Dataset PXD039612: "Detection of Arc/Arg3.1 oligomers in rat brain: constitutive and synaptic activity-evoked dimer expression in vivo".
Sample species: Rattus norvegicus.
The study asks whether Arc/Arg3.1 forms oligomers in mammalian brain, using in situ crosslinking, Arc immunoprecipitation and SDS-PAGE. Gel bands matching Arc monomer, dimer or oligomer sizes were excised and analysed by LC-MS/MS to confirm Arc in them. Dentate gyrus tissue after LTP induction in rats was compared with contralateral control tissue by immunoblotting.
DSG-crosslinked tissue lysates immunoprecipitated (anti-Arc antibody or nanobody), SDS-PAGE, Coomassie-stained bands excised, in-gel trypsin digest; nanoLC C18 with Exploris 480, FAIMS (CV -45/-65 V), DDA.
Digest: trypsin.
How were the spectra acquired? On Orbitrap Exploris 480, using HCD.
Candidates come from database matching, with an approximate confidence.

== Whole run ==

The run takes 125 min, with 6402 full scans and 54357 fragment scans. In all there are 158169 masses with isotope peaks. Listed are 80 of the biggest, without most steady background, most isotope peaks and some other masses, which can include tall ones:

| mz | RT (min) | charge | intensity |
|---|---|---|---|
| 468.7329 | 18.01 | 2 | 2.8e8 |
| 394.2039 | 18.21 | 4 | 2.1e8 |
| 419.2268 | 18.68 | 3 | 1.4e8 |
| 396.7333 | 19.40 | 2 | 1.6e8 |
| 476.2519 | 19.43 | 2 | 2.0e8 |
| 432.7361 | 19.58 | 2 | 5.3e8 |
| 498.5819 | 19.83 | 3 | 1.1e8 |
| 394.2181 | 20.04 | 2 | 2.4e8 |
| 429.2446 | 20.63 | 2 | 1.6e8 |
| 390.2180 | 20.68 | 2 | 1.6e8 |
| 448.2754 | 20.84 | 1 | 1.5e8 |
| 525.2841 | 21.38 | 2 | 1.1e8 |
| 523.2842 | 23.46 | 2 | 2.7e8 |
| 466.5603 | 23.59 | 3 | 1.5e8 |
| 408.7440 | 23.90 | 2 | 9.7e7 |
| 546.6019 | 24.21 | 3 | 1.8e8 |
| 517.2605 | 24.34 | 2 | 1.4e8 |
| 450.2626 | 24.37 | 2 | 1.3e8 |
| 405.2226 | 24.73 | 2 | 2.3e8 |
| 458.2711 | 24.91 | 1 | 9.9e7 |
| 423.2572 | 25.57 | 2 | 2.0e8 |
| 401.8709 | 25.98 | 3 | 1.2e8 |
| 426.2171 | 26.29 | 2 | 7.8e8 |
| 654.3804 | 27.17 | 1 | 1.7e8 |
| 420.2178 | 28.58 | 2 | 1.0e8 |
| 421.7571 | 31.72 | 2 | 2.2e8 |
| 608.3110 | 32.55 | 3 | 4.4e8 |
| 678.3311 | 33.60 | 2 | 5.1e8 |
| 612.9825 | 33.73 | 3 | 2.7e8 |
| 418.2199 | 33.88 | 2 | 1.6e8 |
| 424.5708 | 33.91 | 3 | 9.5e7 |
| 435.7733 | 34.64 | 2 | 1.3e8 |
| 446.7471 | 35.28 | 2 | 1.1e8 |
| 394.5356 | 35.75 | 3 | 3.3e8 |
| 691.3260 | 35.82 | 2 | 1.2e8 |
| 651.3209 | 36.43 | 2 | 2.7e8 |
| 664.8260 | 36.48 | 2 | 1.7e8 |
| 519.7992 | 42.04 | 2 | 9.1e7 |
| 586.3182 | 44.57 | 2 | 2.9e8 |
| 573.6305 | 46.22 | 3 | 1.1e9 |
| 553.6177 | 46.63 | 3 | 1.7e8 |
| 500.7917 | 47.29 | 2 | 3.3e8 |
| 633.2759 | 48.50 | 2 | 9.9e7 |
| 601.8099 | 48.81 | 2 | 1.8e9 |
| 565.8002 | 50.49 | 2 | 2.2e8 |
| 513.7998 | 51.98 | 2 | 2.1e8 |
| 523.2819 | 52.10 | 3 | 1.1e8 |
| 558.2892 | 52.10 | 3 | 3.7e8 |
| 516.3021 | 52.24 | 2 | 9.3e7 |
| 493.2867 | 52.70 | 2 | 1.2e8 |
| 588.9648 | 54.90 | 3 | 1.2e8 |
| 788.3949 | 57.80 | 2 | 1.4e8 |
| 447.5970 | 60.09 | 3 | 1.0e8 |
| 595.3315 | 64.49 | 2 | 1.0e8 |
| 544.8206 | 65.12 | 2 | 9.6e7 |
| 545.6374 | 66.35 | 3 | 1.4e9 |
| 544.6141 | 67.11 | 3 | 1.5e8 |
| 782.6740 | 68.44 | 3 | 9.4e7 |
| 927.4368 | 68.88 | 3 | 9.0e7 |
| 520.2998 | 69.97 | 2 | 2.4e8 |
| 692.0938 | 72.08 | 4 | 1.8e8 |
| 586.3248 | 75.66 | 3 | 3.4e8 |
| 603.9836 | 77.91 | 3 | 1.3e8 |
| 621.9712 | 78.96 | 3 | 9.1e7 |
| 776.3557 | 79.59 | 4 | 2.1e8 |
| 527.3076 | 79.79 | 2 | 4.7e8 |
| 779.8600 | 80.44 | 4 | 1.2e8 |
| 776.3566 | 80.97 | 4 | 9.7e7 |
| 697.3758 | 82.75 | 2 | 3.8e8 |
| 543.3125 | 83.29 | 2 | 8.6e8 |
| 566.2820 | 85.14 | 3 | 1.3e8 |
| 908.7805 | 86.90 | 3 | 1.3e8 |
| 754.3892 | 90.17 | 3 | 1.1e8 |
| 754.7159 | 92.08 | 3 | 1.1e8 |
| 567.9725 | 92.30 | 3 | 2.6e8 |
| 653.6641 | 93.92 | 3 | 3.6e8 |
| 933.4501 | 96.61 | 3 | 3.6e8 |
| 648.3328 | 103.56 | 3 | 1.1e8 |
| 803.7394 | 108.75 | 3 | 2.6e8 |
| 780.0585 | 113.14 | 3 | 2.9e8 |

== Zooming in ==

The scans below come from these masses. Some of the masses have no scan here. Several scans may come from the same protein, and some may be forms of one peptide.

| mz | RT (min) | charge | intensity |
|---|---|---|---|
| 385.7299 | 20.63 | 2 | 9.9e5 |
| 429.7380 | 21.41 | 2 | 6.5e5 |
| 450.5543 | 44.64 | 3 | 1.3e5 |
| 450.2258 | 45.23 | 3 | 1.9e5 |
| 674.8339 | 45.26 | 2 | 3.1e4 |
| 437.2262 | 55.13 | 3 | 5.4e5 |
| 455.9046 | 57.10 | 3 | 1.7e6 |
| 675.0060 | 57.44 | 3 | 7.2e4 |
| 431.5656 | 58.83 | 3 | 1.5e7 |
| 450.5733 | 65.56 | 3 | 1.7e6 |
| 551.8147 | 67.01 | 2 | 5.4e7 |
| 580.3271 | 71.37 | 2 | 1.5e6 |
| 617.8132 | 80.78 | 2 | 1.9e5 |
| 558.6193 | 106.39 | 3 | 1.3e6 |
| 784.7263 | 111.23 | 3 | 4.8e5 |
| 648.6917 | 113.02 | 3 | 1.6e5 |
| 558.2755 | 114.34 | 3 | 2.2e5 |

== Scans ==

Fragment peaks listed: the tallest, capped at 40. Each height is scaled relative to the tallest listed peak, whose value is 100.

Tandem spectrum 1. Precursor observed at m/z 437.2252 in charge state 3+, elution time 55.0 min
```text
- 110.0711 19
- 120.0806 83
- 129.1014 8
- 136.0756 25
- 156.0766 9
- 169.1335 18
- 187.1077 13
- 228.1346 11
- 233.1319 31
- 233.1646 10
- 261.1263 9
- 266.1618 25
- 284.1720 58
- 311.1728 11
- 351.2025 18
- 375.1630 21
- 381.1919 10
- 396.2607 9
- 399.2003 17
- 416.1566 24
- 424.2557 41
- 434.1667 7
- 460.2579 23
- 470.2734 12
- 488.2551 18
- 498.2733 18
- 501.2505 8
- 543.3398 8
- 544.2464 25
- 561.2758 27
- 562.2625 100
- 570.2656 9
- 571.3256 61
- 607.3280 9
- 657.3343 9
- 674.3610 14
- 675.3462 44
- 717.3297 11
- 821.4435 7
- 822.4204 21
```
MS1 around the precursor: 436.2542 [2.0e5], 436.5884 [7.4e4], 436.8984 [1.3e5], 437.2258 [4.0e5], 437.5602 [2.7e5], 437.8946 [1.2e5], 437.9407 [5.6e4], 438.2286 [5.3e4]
Identified fragments: y2+ +HK = 284.1720, y3+ +N[Deamidated] = 399.2003, y4+ +Y = 562.2625, y5+ +I = 675.3462, y6+ +F = 822.4204, b2+ +M[Oxidation]I = 261.1263, b5+ +GGL = 488.2551, y1-H2O+ = 129.1014, y2-H2O+ = 266.1618, b4-CH4SO+ = 311.1728, b5-CH4SO+ = 424.2557, b6-CH4SO+ = 571.3256, a2+ = 233.1319, a5+ = 460.2579, int IGG = 228.1346, int YN[Deamidated]H = 416.1566, imm(H) = 110.0711, imm(F) = 120.0806, imm(Y) = 136.0756
Rank 1: M[Oxidation]IGGLFIYN[Deamidated]HK
P(correct): 0.99
Other possibilities: none found

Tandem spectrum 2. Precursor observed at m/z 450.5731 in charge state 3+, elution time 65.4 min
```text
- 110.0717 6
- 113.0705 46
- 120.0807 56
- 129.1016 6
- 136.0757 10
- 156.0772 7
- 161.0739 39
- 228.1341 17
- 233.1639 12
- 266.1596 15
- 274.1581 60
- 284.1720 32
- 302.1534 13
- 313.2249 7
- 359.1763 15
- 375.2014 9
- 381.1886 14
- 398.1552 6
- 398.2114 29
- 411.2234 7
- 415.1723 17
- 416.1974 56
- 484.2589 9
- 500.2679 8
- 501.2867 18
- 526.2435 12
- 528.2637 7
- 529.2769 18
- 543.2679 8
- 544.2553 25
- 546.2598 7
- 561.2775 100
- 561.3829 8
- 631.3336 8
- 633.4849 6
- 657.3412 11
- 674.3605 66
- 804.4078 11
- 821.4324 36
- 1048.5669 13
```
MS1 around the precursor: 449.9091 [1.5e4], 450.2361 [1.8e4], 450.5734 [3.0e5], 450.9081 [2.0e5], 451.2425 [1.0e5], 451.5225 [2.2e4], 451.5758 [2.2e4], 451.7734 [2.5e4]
Identified fragments: y2+ +HK = 284.1720, y3+ +N = 398.2114, y4+ +Y = 561.2775, y5+ +I = 674.3605, y6+ +F = 821.4324, y6++ = 411.2234, y9+ +GGL = 1048.5669, b2+ +[Carbamidomethyl]-MI = 302.1534, b3+ +G = 359.1763, b4+ +G = 416.1974, b5+ +L = 529.2769, y1-H2O+ = 129.1016, y2-H2O+ = 266.1596, y3-NH3+ = 381.1886, y4-H2O+ = 543.2679, y4-NH3+ = 544.2553, y5-NH3+ = 657.3412, y6-NH3+ = 804.4078, a1+ = 161.0739, a2+ = 274.1581, a5+ = 501.2867, int IGG = 228.1341, int GGLF = 375.2014, int YNH = 415.1723, imm(H) = 110.0717, imm(F) = 120.0807, imm(Y) = 136.0757
Rank 1: [Carbamidomethyl]-MIGGLFIYNHK
P(correct): 0.70
Other possibilities: M[Carbamidomethyl]IGGLFIYNHK (0.05)
Too few site-determining ions to place the modification firmly.

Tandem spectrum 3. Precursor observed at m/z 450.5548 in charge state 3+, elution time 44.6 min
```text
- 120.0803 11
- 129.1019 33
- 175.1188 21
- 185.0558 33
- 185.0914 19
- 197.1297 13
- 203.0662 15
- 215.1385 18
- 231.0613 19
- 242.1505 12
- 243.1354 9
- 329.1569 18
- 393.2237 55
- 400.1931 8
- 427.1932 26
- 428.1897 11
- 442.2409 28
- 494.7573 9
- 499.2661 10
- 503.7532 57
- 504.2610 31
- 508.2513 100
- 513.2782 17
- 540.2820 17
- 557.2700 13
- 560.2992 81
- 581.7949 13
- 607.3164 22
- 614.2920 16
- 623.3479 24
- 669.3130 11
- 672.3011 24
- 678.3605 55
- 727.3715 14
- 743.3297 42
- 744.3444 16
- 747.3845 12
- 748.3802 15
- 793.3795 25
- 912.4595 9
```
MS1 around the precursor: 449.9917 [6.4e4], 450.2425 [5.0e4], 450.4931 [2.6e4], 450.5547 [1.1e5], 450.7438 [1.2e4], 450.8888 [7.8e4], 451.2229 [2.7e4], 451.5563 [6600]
Identified fragments: y1+ +R = 175.1188, y3+ +AF = 393.2237, y4+ +D = 508.2513, y5+ +V = 607.3164, y6+ +A = 678.3605, y7+ +N[Deamidated] = 793.3795, y9++ +GR = 503.7532, y10++ +I = 560.2992, b2+ +DD = 231.0613, b5+ +IGR = 557.2700, b6+ +N[Deamidated] = 672.3011, b7+ +A = 743.3297, y9-H2O++ = 494.7573, a2+ = 203.0662, int GRN[Deamidated] = 329.1569, int GRN[Deamidated]A = 400.1931, int DIGR = 442.2409, imm(F) = 120.0803
Rank 1: DDIGRN[Deamidated]AVDAFR
P(correct): 0.98
Other possibilities: none found

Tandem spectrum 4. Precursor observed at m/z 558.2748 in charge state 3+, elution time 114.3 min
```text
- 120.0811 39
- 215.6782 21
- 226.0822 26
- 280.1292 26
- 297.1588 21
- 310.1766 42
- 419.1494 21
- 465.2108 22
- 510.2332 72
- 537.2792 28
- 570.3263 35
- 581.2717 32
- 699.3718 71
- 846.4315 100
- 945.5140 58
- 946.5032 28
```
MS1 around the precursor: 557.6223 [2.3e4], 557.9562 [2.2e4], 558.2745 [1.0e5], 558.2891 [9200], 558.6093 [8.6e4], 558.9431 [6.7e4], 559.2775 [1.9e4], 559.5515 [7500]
Identified fragments: y2+ +YK = 310.1766, y4+ +FL = 570.3263, y5+ +E = 699.3718, y6+ +F = 846.4315, y7+ +V = 945.5140, b2+ +[Gln->pyro-Glu]-QN = 226.0822, b5+ +VNA = 510.2332, b6+ +A = 581.2717, a3+ = 297.1588, imm(F) = 120.0811
Rank 1: [Gln->pyro-Glu]-QNVNAAM[Oxidation]VFEFLYK
P(correct): 0.99
Other possibilities: none found

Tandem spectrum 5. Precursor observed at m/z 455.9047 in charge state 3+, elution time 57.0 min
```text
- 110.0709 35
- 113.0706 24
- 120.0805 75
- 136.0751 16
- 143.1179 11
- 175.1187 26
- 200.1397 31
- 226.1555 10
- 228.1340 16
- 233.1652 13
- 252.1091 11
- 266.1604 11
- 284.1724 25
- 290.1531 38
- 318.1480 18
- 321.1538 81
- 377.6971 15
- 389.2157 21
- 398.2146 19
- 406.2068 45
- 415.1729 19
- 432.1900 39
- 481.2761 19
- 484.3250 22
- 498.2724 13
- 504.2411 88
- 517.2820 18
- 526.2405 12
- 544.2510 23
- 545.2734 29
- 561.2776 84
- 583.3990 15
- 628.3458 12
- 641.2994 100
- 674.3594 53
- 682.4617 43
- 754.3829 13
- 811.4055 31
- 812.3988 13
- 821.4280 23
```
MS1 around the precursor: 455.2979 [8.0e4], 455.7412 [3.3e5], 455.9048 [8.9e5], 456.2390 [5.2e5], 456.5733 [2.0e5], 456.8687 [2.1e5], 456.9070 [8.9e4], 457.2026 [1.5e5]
Identified fragments: y2+ +HK = 284.1724, y3+ +N = 398.2146, y4+ +Y = 561.2776, y5+ +I = 674.3594, y6+ +F = 821.4280, b2+ +[Carbamidomethyl]-M[Oxidation]I = 318.1480, b4+ +GG = 432.1900, b5+ +L = 545.2734, y2-H2O+ = 266.1604, y4-NH3+ = 544.2510, b5-CH4SO+ = 481.2761, b6-CH4SO+ = 628.3458, a2+ = 290.1531, a5+ = 517.2820, int IGG = 228.1340, int YNH = 415.1729, imm(H) = 110.0709, imm(F) = 120.0805, imm(Y) = 136.0751
Rank 1: [Carbamidomethyl]-M[Oxidation]IGGLFIYNHK
P(correct): 0.75
Other possibilities: none found

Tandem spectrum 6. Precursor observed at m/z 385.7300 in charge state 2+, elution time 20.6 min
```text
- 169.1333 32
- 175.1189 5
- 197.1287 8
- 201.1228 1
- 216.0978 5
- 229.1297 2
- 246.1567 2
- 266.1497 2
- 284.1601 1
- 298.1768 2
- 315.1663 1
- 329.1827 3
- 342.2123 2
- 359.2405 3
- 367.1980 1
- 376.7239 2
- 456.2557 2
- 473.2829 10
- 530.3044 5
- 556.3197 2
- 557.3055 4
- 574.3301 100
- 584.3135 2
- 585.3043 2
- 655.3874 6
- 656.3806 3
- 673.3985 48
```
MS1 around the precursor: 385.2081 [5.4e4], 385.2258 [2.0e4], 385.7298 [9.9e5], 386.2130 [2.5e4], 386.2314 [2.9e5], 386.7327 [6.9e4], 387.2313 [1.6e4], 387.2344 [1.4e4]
Identified fragments: y1+ +R = 175.1189, y2+ +A = 246.1567, y3+ +I = 359.2405, y4+ +N = 473.2829, y5+ +T = 574.3301, y6+ +V = 673.3985, b2+ +PV = 197.1287, b3+ +T = 298.1768, y2-NH3+ = 229.1297, y3-NH3+ = 342.2123, y4-NH3+ = 456.2557, y5-H2O+ = 556.3197, y5-NH3+ = 557.3055, y6-H2O+ = 655.3874, a2+ = 169.1333, precursor-H2O++ = 376.7239, int VT = 201.1228, int TN = 216.0978, int VTN = 315.1663, int TNI = 329.1827
Rank 1: PVTNIAR
P(correct): 0.99
Other possibilities: none found

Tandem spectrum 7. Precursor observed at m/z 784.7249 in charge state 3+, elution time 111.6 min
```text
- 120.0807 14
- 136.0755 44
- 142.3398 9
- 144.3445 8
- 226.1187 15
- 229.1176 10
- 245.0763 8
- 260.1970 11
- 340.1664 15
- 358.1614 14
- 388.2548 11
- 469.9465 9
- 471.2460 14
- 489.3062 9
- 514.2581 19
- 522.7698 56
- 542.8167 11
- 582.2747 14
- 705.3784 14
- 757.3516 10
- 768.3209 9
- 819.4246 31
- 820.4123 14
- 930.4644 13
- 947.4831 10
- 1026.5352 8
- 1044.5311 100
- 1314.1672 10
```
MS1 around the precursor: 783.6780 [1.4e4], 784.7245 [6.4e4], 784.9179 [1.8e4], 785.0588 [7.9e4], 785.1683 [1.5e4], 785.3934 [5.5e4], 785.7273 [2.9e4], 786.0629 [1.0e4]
Identified fragments: y2+ +LK = 260.1970, y4+ +GA = 388.2548, y5+ +T = 489.3062, y7+ +SE = 705.3784, y8+ +N = 819.4246, y9+ +Q = 947.4831, y10+ +P = 1044.5311, y10++ = 522.7698, y15++ = 820.4123, b4+ = 471.2460, y9-NH3+ = 930.4644, y10-H2O+ = 1026.5352, y10-NH3++ = 514.2581, b5-H2O+ = 582.2747, int PQ = 226.1187, int LD = 229.1176, int DE = 245.0763, int LDE = 358.1614, imm(F) = 120.0807, imm(Y) = 136.0755
Rank 1: ELLDEILDFGYPQNSETGALK
P(correct): 0.90
Other possibilities: none found

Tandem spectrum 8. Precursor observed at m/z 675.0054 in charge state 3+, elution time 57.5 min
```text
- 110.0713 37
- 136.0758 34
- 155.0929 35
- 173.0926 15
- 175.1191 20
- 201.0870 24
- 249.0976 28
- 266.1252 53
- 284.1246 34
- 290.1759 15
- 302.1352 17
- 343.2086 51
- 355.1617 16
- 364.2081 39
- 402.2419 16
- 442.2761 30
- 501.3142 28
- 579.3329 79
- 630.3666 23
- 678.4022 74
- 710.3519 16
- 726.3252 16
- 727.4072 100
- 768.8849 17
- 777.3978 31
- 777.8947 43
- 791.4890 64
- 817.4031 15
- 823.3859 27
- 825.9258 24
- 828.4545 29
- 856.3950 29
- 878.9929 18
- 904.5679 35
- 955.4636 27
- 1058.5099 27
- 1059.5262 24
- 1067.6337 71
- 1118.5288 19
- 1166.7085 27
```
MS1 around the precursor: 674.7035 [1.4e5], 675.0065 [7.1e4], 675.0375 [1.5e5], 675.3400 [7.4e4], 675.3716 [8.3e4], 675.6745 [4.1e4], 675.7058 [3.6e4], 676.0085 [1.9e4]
Identified fragments: y1+ +R = 175.1191, y3+ +LN = 402.2419, y4+ +V = 501.3142, y5+ +E = 630.3666, y6+ +P = 727.4072, y6++ = 364.2081, y7+ +T = 828.4545, y9+ +DD = 1058.5099, y14++ = 777.3978, y15++ +P = 825.9258, b2+ +AE = 201.0870, b3+ +T = 302.1352, y14-NH3++ = 768.8849, y15-NH3++ = 817.4031, b3-H2O+ = 284.1246, b4-H2O+ = 355.1617, a2+ = 173.0926, y14++ 13C = 777.8947
Rank 1: AETAPPPTSIDDTPEVLNR
P(correct): 0.99
Other possibilities: none found
Further peaks fit a co-eluting peptide: HQPYTTQVYLIVHVPAR, 3+, precursor 674.70. Ions: b2+ = 266.1252, y3+ = 343.2086, y4+ = 442.2761, y5+ = 579.3329, y6+ = 678.4022, y7+ = 791.4890, b7+ = 856.3950, y8+ = 904.5679, b8+ = 955.4636, y9+ = 1067.6337, b9+ = 1118.5288, y10+ = 1166.7085

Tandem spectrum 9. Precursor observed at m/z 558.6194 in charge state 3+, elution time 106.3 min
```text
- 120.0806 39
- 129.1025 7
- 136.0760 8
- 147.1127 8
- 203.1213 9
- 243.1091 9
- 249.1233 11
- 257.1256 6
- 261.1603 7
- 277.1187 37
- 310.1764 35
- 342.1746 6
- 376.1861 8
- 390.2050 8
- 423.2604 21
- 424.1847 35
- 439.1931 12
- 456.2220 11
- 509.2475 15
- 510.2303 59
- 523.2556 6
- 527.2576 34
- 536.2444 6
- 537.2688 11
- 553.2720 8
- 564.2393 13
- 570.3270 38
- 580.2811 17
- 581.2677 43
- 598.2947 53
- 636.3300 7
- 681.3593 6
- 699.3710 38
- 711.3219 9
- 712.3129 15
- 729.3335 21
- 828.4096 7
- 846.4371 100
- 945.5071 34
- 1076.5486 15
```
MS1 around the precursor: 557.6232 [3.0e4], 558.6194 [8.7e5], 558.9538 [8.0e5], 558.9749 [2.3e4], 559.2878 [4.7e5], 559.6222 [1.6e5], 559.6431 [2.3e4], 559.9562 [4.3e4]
Relative to scan 4, this peptide measures about 1.03 Da heavier. The peaks in common include that scan's y2+, y4+, y5+, y6+ and y7+.
Identified fragments: y1+ +K = 147.1127, y2+ +Y = 310.1764, y3+ +L = 423.2604, y4+ +F = 570.3270, y5+ +E = 699.3710, y6+ +F = 846.4371, y7+ +V = 945.5071, y8+ +M = 1076.5486, b2+ +QN = 243.1091, b3+ +V = 342.1746, b4+ +N = 456.2220, b5+ +A = 527.2576, b6+ +A = 598.2947, b7+ +M = 729.3335, b8+ +V = 828.4096, y1-H2O+ = 129.1025, y5-H2O+ = 681.3593, b4-NH3+ = 439.1931, b5-H2O+ = 509.2475, b5-NH3+ = 510.2303, b6-H2O+ = 580.2811, b6-NH3+ = 581.2677, b7-H2O+ = 711.3219, b7-NH3+ = 712.3129, int FE-CO = 249.1233, int NAA = 257.1256, int FL = 261.1603, int FE = 277.1187, int VFE = 376.1861, int EFL = 390.2050, int FEF = 424.1847, int VFEF = 523.2556, int FEFL = 537.2688, imm(F) = 120.0806, imm(Y) = 136.0760
Rank 1: QNVNAAMVFEFLYK
P(correct): 0.99
Other possibilities: none found

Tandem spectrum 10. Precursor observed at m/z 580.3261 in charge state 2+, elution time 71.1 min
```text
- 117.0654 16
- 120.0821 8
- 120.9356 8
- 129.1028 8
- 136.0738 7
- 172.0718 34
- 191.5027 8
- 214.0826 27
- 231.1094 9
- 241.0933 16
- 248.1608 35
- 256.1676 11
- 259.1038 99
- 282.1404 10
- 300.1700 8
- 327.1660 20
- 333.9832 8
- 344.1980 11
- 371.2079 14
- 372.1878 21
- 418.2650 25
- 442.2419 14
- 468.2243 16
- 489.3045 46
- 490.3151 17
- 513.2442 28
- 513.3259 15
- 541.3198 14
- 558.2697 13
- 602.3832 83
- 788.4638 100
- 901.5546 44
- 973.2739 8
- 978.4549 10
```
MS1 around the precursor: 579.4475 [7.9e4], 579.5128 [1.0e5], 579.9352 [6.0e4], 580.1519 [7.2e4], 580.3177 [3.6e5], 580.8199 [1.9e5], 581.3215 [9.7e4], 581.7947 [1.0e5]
Identified fragments: y2+ +TK = 248.1608, y4+ +AV = 418.2650, y5+ +A = 489.3045, y6+ +L = 602.3832, y7+ +W = 788.4638, y8+ +I = 901.5546, b2+ +[Carbamidomethyl]-SN = 259.1038, b3+ +I = 372.1878, b4+ +W = 558.2697, y1-H2O+ = 129.1028, b2-H2O+ = 241.0933, a1+ = 117.0654, a2+ = 231.1094, a3+ = 344.1980, int LAA = 256.1676, int IW = 300.1700, int WLA = 371.2079, int WLAA = 442.2419
Rank 1: [Carbamidomethyl]-SNIWLAAVTK
P(correct): 0.70
Other possibilities: none found

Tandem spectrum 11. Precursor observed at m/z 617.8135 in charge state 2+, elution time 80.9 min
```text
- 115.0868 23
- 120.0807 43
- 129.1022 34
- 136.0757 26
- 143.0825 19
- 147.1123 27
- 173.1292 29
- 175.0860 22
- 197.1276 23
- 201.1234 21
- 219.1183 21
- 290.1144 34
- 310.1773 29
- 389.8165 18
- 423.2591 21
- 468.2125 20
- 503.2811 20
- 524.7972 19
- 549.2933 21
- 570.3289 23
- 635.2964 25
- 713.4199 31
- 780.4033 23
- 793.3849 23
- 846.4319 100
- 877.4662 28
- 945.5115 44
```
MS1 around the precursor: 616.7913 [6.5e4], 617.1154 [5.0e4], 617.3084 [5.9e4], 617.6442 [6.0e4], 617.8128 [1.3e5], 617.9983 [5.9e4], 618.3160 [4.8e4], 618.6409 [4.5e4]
Compared with scan 4, this peptide measures about 438.19 Da lighter. Shared peaks include that scan's y2+, y4+, y6+ and y7+. Moved by the same mass: that scan's b6+ to 143.0825 (b2+ here).
Identified fragments: y1+ +K = 147.1123, y2+ +Y = 310.1773, y3+ +L = 423.2591, y4+ +F = 570.3289, y6+ +FE = 846.4319, y7+ +V = 945.5115, b2+ +AA = 143.0825, b3+ +M[Oxidation] = 290.1144, y1-H2O+ = 129.1022, a2+ = 115.0868, imm(F) = 120.0807, imm(Y) = 136.0757
Rank 1: AAM[Oxidation]VFEFLYK
P(correct): 0.99
Other possibilities: none found

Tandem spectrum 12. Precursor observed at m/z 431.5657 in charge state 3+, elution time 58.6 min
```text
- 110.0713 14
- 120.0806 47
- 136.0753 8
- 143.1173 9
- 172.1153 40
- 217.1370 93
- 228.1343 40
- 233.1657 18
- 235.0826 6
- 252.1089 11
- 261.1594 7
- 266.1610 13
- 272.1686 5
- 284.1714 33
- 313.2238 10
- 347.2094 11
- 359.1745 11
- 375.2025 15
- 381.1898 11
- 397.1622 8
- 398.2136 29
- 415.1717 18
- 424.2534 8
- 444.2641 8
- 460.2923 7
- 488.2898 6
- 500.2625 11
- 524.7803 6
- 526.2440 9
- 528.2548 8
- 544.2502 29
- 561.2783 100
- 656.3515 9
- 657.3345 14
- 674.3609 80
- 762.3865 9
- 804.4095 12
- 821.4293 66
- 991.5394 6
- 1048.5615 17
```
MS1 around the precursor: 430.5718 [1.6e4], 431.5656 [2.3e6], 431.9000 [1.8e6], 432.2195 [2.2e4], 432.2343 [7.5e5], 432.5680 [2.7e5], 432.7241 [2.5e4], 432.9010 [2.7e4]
Identified fragments: y2+ +HK = 284.1714, y3+ +N = 398.2136, y4+ +Y = 561.2783, y5+ +I = 674.3609, y6+ +F = 821.4293, y8+ +GL = 991.5394, y9+ +G = 1048.5615, y9++ = 524.7803, b4+ = 359.1745, y2-H2O+ = 266.1610, y3-NH3+ = 381.1898, y4-NH3+ = 544.2502, y5-NH3+ = 657.3345, y6-NH3+ = 804.4095, a2+ = 217.1370, int IGG = 228.1343, int LF-CO = 233.1657, int NH = 252.1089, int LF = 261.1594, int GGLF = 375.2025, int YNH = 415.1717, int IYNH = 528.2548, imm(H) = 110.0713, imm(F) = 120.0806, imm(Y) = 136.0753
Rank 1: MIGGLFIYNHK
P(correct): 0.99
Other possibilities: none found

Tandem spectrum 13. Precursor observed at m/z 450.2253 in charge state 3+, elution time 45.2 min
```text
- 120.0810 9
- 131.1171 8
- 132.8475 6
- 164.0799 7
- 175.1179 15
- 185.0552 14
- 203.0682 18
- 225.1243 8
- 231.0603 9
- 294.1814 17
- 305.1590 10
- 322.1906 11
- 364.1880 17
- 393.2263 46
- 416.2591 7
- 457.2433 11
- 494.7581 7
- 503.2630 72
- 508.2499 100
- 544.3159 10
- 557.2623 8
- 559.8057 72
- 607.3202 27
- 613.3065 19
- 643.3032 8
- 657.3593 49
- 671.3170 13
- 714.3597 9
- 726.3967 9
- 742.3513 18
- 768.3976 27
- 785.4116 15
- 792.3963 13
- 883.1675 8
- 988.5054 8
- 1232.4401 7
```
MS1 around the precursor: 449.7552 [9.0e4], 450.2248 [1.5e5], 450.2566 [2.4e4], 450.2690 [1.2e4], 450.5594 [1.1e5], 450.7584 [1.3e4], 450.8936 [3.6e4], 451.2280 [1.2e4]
Compared with scan 3, this peptide measures about 0.99 Da lighter. Recurring here: scan 3's b2+, b5+, y1+, y3+, y4+ and y5+. Moved by the same mass, divided by the ion's charge: that scan's b6+ to 671.3170, b7+ to 742.3513, y7+ to 792.3963, y9++ to 503.2630, y10++ to 559.8057.
Identified fragments: y1+ +R = 175.1179, y2+ +F = 322.1906, y3+ +A = 393.2263, y4+ +D = 508.2499, y5+ +V = 607.3202, y7+ +NA = 792.3963, y9++ +GR = 503.2630, y10++ +I = 559.8057, b2+ +DD = 231.0603, b5+ +IGR = 557.2623, b6+ +N = 671.3170, b7+ +A = 742.3513, y2-NH3+ = 305.1590, y9-NH3+ = 988.5054, y9-NH3++ = 494.7581, a2+ = 203.0682, imm(F) = 120.0810
Rank 1: DDIGRNAVDAFR
P(correct): 0.99
Other possibilities: none found

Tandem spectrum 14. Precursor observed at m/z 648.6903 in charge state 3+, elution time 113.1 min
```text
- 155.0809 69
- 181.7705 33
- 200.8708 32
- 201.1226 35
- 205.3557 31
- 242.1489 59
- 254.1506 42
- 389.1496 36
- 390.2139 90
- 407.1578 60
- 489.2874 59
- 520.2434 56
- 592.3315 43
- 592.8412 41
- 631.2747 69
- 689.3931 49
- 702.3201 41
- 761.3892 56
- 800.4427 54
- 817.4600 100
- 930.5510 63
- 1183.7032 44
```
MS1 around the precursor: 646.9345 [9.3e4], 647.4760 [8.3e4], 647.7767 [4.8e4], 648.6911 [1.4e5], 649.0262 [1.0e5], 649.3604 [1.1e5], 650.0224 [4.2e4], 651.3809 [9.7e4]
Identified fragments: y3+ +GWK = 390.2139, y4+ +V = 489.2874, y6+ +SL = 689.3931, y7+ +Q = 817.4600, y8+ +I = 930.5510, y11+ +PGV = 1183.7032, b2+ +LQ = 242.1489, b6+ = 761.3892, y7-NH3+ = 800.4427, b5-NH3+ = 631.2747, int PG = 155.0809, int SL = 201.1226, int PGV = 254.1506, int EYN-H2O = 389.1496, int EYN = 407.1578, int EYNI = 520.2434
Rank 1: LQEYNIPGVIQSLVGWK
P(correct): 0.90
Other possibilities: none found

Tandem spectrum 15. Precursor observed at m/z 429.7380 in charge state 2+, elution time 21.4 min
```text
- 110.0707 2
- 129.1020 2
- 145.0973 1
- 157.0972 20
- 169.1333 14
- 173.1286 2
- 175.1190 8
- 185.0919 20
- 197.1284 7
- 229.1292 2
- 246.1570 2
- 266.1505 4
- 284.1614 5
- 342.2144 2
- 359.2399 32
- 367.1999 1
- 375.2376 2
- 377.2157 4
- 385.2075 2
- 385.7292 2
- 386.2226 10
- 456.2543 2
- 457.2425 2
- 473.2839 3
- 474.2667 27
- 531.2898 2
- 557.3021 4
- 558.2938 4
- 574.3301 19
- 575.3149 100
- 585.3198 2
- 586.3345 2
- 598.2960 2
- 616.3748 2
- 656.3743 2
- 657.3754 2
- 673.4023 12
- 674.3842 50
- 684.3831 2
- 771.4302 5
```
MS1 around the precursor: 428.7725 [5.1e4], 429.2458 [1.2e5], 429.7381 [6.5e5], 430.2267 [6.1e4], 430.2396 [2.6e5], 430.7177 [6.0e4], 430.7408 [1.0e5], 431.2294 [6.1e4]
Relative to scan 6, this peptide measures about 88.02 Da heavier. Recurring here: that scan's y1+, y2+ and y3+.
Identified fragments: y1+ +R = 175.1190, y2+ +A = 246.1570, y3+ +I = 359.2399, y4+ +N[Deamidated] = 474.2667, y5+ +T = 575.3149, y6+ +V = 674.3842, y7+ +P = 771.4302, y7++ = 386.2226, b2+ +SP = 185.0919, b3+ +V = 284.1614, b4+ +T = 385.2075, y2-NH3+ = 229.1292, y3-NH3+ = 342.2144, y4-H2O+ = 456.2543, y4-NH3+ = 457.2425, y5-H2O+ = 557.3021, y5-NH3+ = 558.2938, y6-H2O+ = 656.3743, y7-H2O++ = 377.2157, b3-H2O+ = 266.1505, b4-H2O+ = 367.1999, a2+ = 157.0972, int PV-CO = 169.1333, int PV = 197.1284
Rank 1: SPVTN[Deamidated]IAR
P(correct): 0.99
Other possibilities: none found

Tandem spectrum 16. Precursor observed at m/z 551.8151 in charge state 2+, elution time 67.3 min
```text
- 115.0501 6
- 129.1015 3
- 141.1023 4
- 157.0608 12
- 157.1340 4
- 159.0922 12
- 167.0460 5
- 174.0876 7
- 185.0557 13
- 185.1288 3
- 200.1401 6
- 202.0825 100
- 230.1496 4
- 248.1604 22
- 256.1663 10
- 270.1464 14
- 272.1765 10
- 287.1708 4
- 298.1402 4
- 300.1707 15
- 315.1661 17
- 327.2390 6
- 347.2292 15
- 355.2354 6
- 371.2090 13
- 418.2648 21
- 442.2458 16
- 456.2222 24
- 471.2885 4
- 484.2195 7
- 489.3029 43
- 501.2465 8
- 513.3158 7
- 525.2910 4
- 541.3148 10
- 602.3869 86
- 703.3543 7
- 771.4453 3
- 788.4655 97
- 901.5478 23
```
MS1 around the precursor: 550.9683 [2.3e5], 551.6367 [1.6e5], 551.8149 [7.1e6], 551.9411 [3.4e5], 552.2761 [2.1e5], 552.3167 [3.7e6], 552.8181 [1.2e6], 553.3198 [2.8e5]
Identified fragments: y2+ +TK = 248.1604, y3+ +V = 347.2292, y4+ +A = 418.2648, y5+ +A = 489.3029, y6+ +L = 602.3869, y7+ +W = 788.4655, y8+ +I = 901.5478, b2+ +SN = 202.0825, b3+ +I = 315.1661, b4+ +W = 501.2465, y1-H2O+ = 129.1015, y2-H2O+ = 230.1496, y5-H2O+ = 471.2885, y7-NH3+ = 771.4453, b2-NH3+ = 185.0557, b3-NH3+ = 298.1402, b4-NH3+ = 484.2195, a2+ = 174.0876, a3+ = 287.1708, int LA-CO = 157.1340, int LA = 185.1288, int LAA = 256.1663, int IW-CO = 272.1765, int IW = 300.1707, int LAAV = 355.2354, int WLA = 371.2090, int WLAA = 442.2458, imm(W) = 159.0922
Rank 1: SNIWLAAVTK
P(correct): 0.99
Other possibilities: none found

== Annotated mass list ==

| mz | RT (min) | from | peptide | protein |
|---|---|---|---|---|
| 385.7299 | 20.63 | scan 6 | PVTNIAR | Ap2m1 |
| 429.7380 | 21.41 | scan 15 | SPVTN[Deamidated]IAR | Ap2m1 |
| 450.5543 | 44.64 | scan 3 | DDIGRN[Deamidated]AVDAFR | Ap2m1 |
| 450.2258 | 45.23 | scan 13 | DDIGRNAVDAFR | Ap2m1 |
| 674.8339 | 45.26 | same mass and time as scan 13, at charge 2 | DDIGRNAVDAFR | Ap2m1 |
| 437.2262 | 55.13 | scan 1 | M[Oxidation]IGGLFIYN[Deamidated]HK | Ap2m1 |
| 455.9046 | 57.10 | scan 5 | [Carbamidomethyl]-M[Oxidation]IGGLFIYNHK (uncertain) | Ap2m1, if the peptide is right |
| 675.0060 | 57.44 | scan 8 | AETAPPPTSIDDTPEVLNR | Cds2 |
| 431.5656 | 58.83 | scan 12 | MIGGLFIYNHK | Ap2m1 |
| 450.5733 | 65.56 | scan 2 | [Carbamidomethyl]-MIGGLFIYNHK (uncertain) | Ap2m1, if the peptide is right |
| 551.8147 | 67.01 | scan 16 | SNIWLAAVTK | Ap2m1 |
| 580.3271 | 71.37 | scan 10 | [Carbamidomethyl]-SNIWLAAVTK (uncertain) | Ap2m1, if the peptide is right |
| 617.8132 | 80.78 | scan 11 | AAM[Oxidation]VFEFLYK | Ap2m1 |
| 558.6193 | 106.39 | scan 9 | QNVNAAMVFEFLYK | Ap2m1 |
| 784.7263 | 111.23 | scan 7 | ELLDEILDFGYPQNSETGALK | Ap2m1 |
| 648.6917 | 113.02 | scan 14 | LQEYNIPGVIQSLVGWK | Cds2 |
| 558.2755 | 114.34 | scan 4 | [Gln->pyro-Glu]-QNVNAAM[Oxidation]VFEFLYK | Ap2m1 |

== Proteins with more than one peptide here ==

- Scans 1, 3, 4, 6, 7, 9, 11, 12, 13, 15 and 16: 8 peptides of AP-2 complex subunit mu (Ap2m1, P84092). These scans cover residues 1-11, 22-33, 45-52, 61-84 and 110-130 of its 435 residues. Scans 2, 5 and 10 may belong here too.
- Scans 8 and 14: 2 peptides of Phosphatidate cytidylyltransferase 2 (Cds2, Q91XU8). These scans cover residues 38-56 and 311-327 of its 443 residues.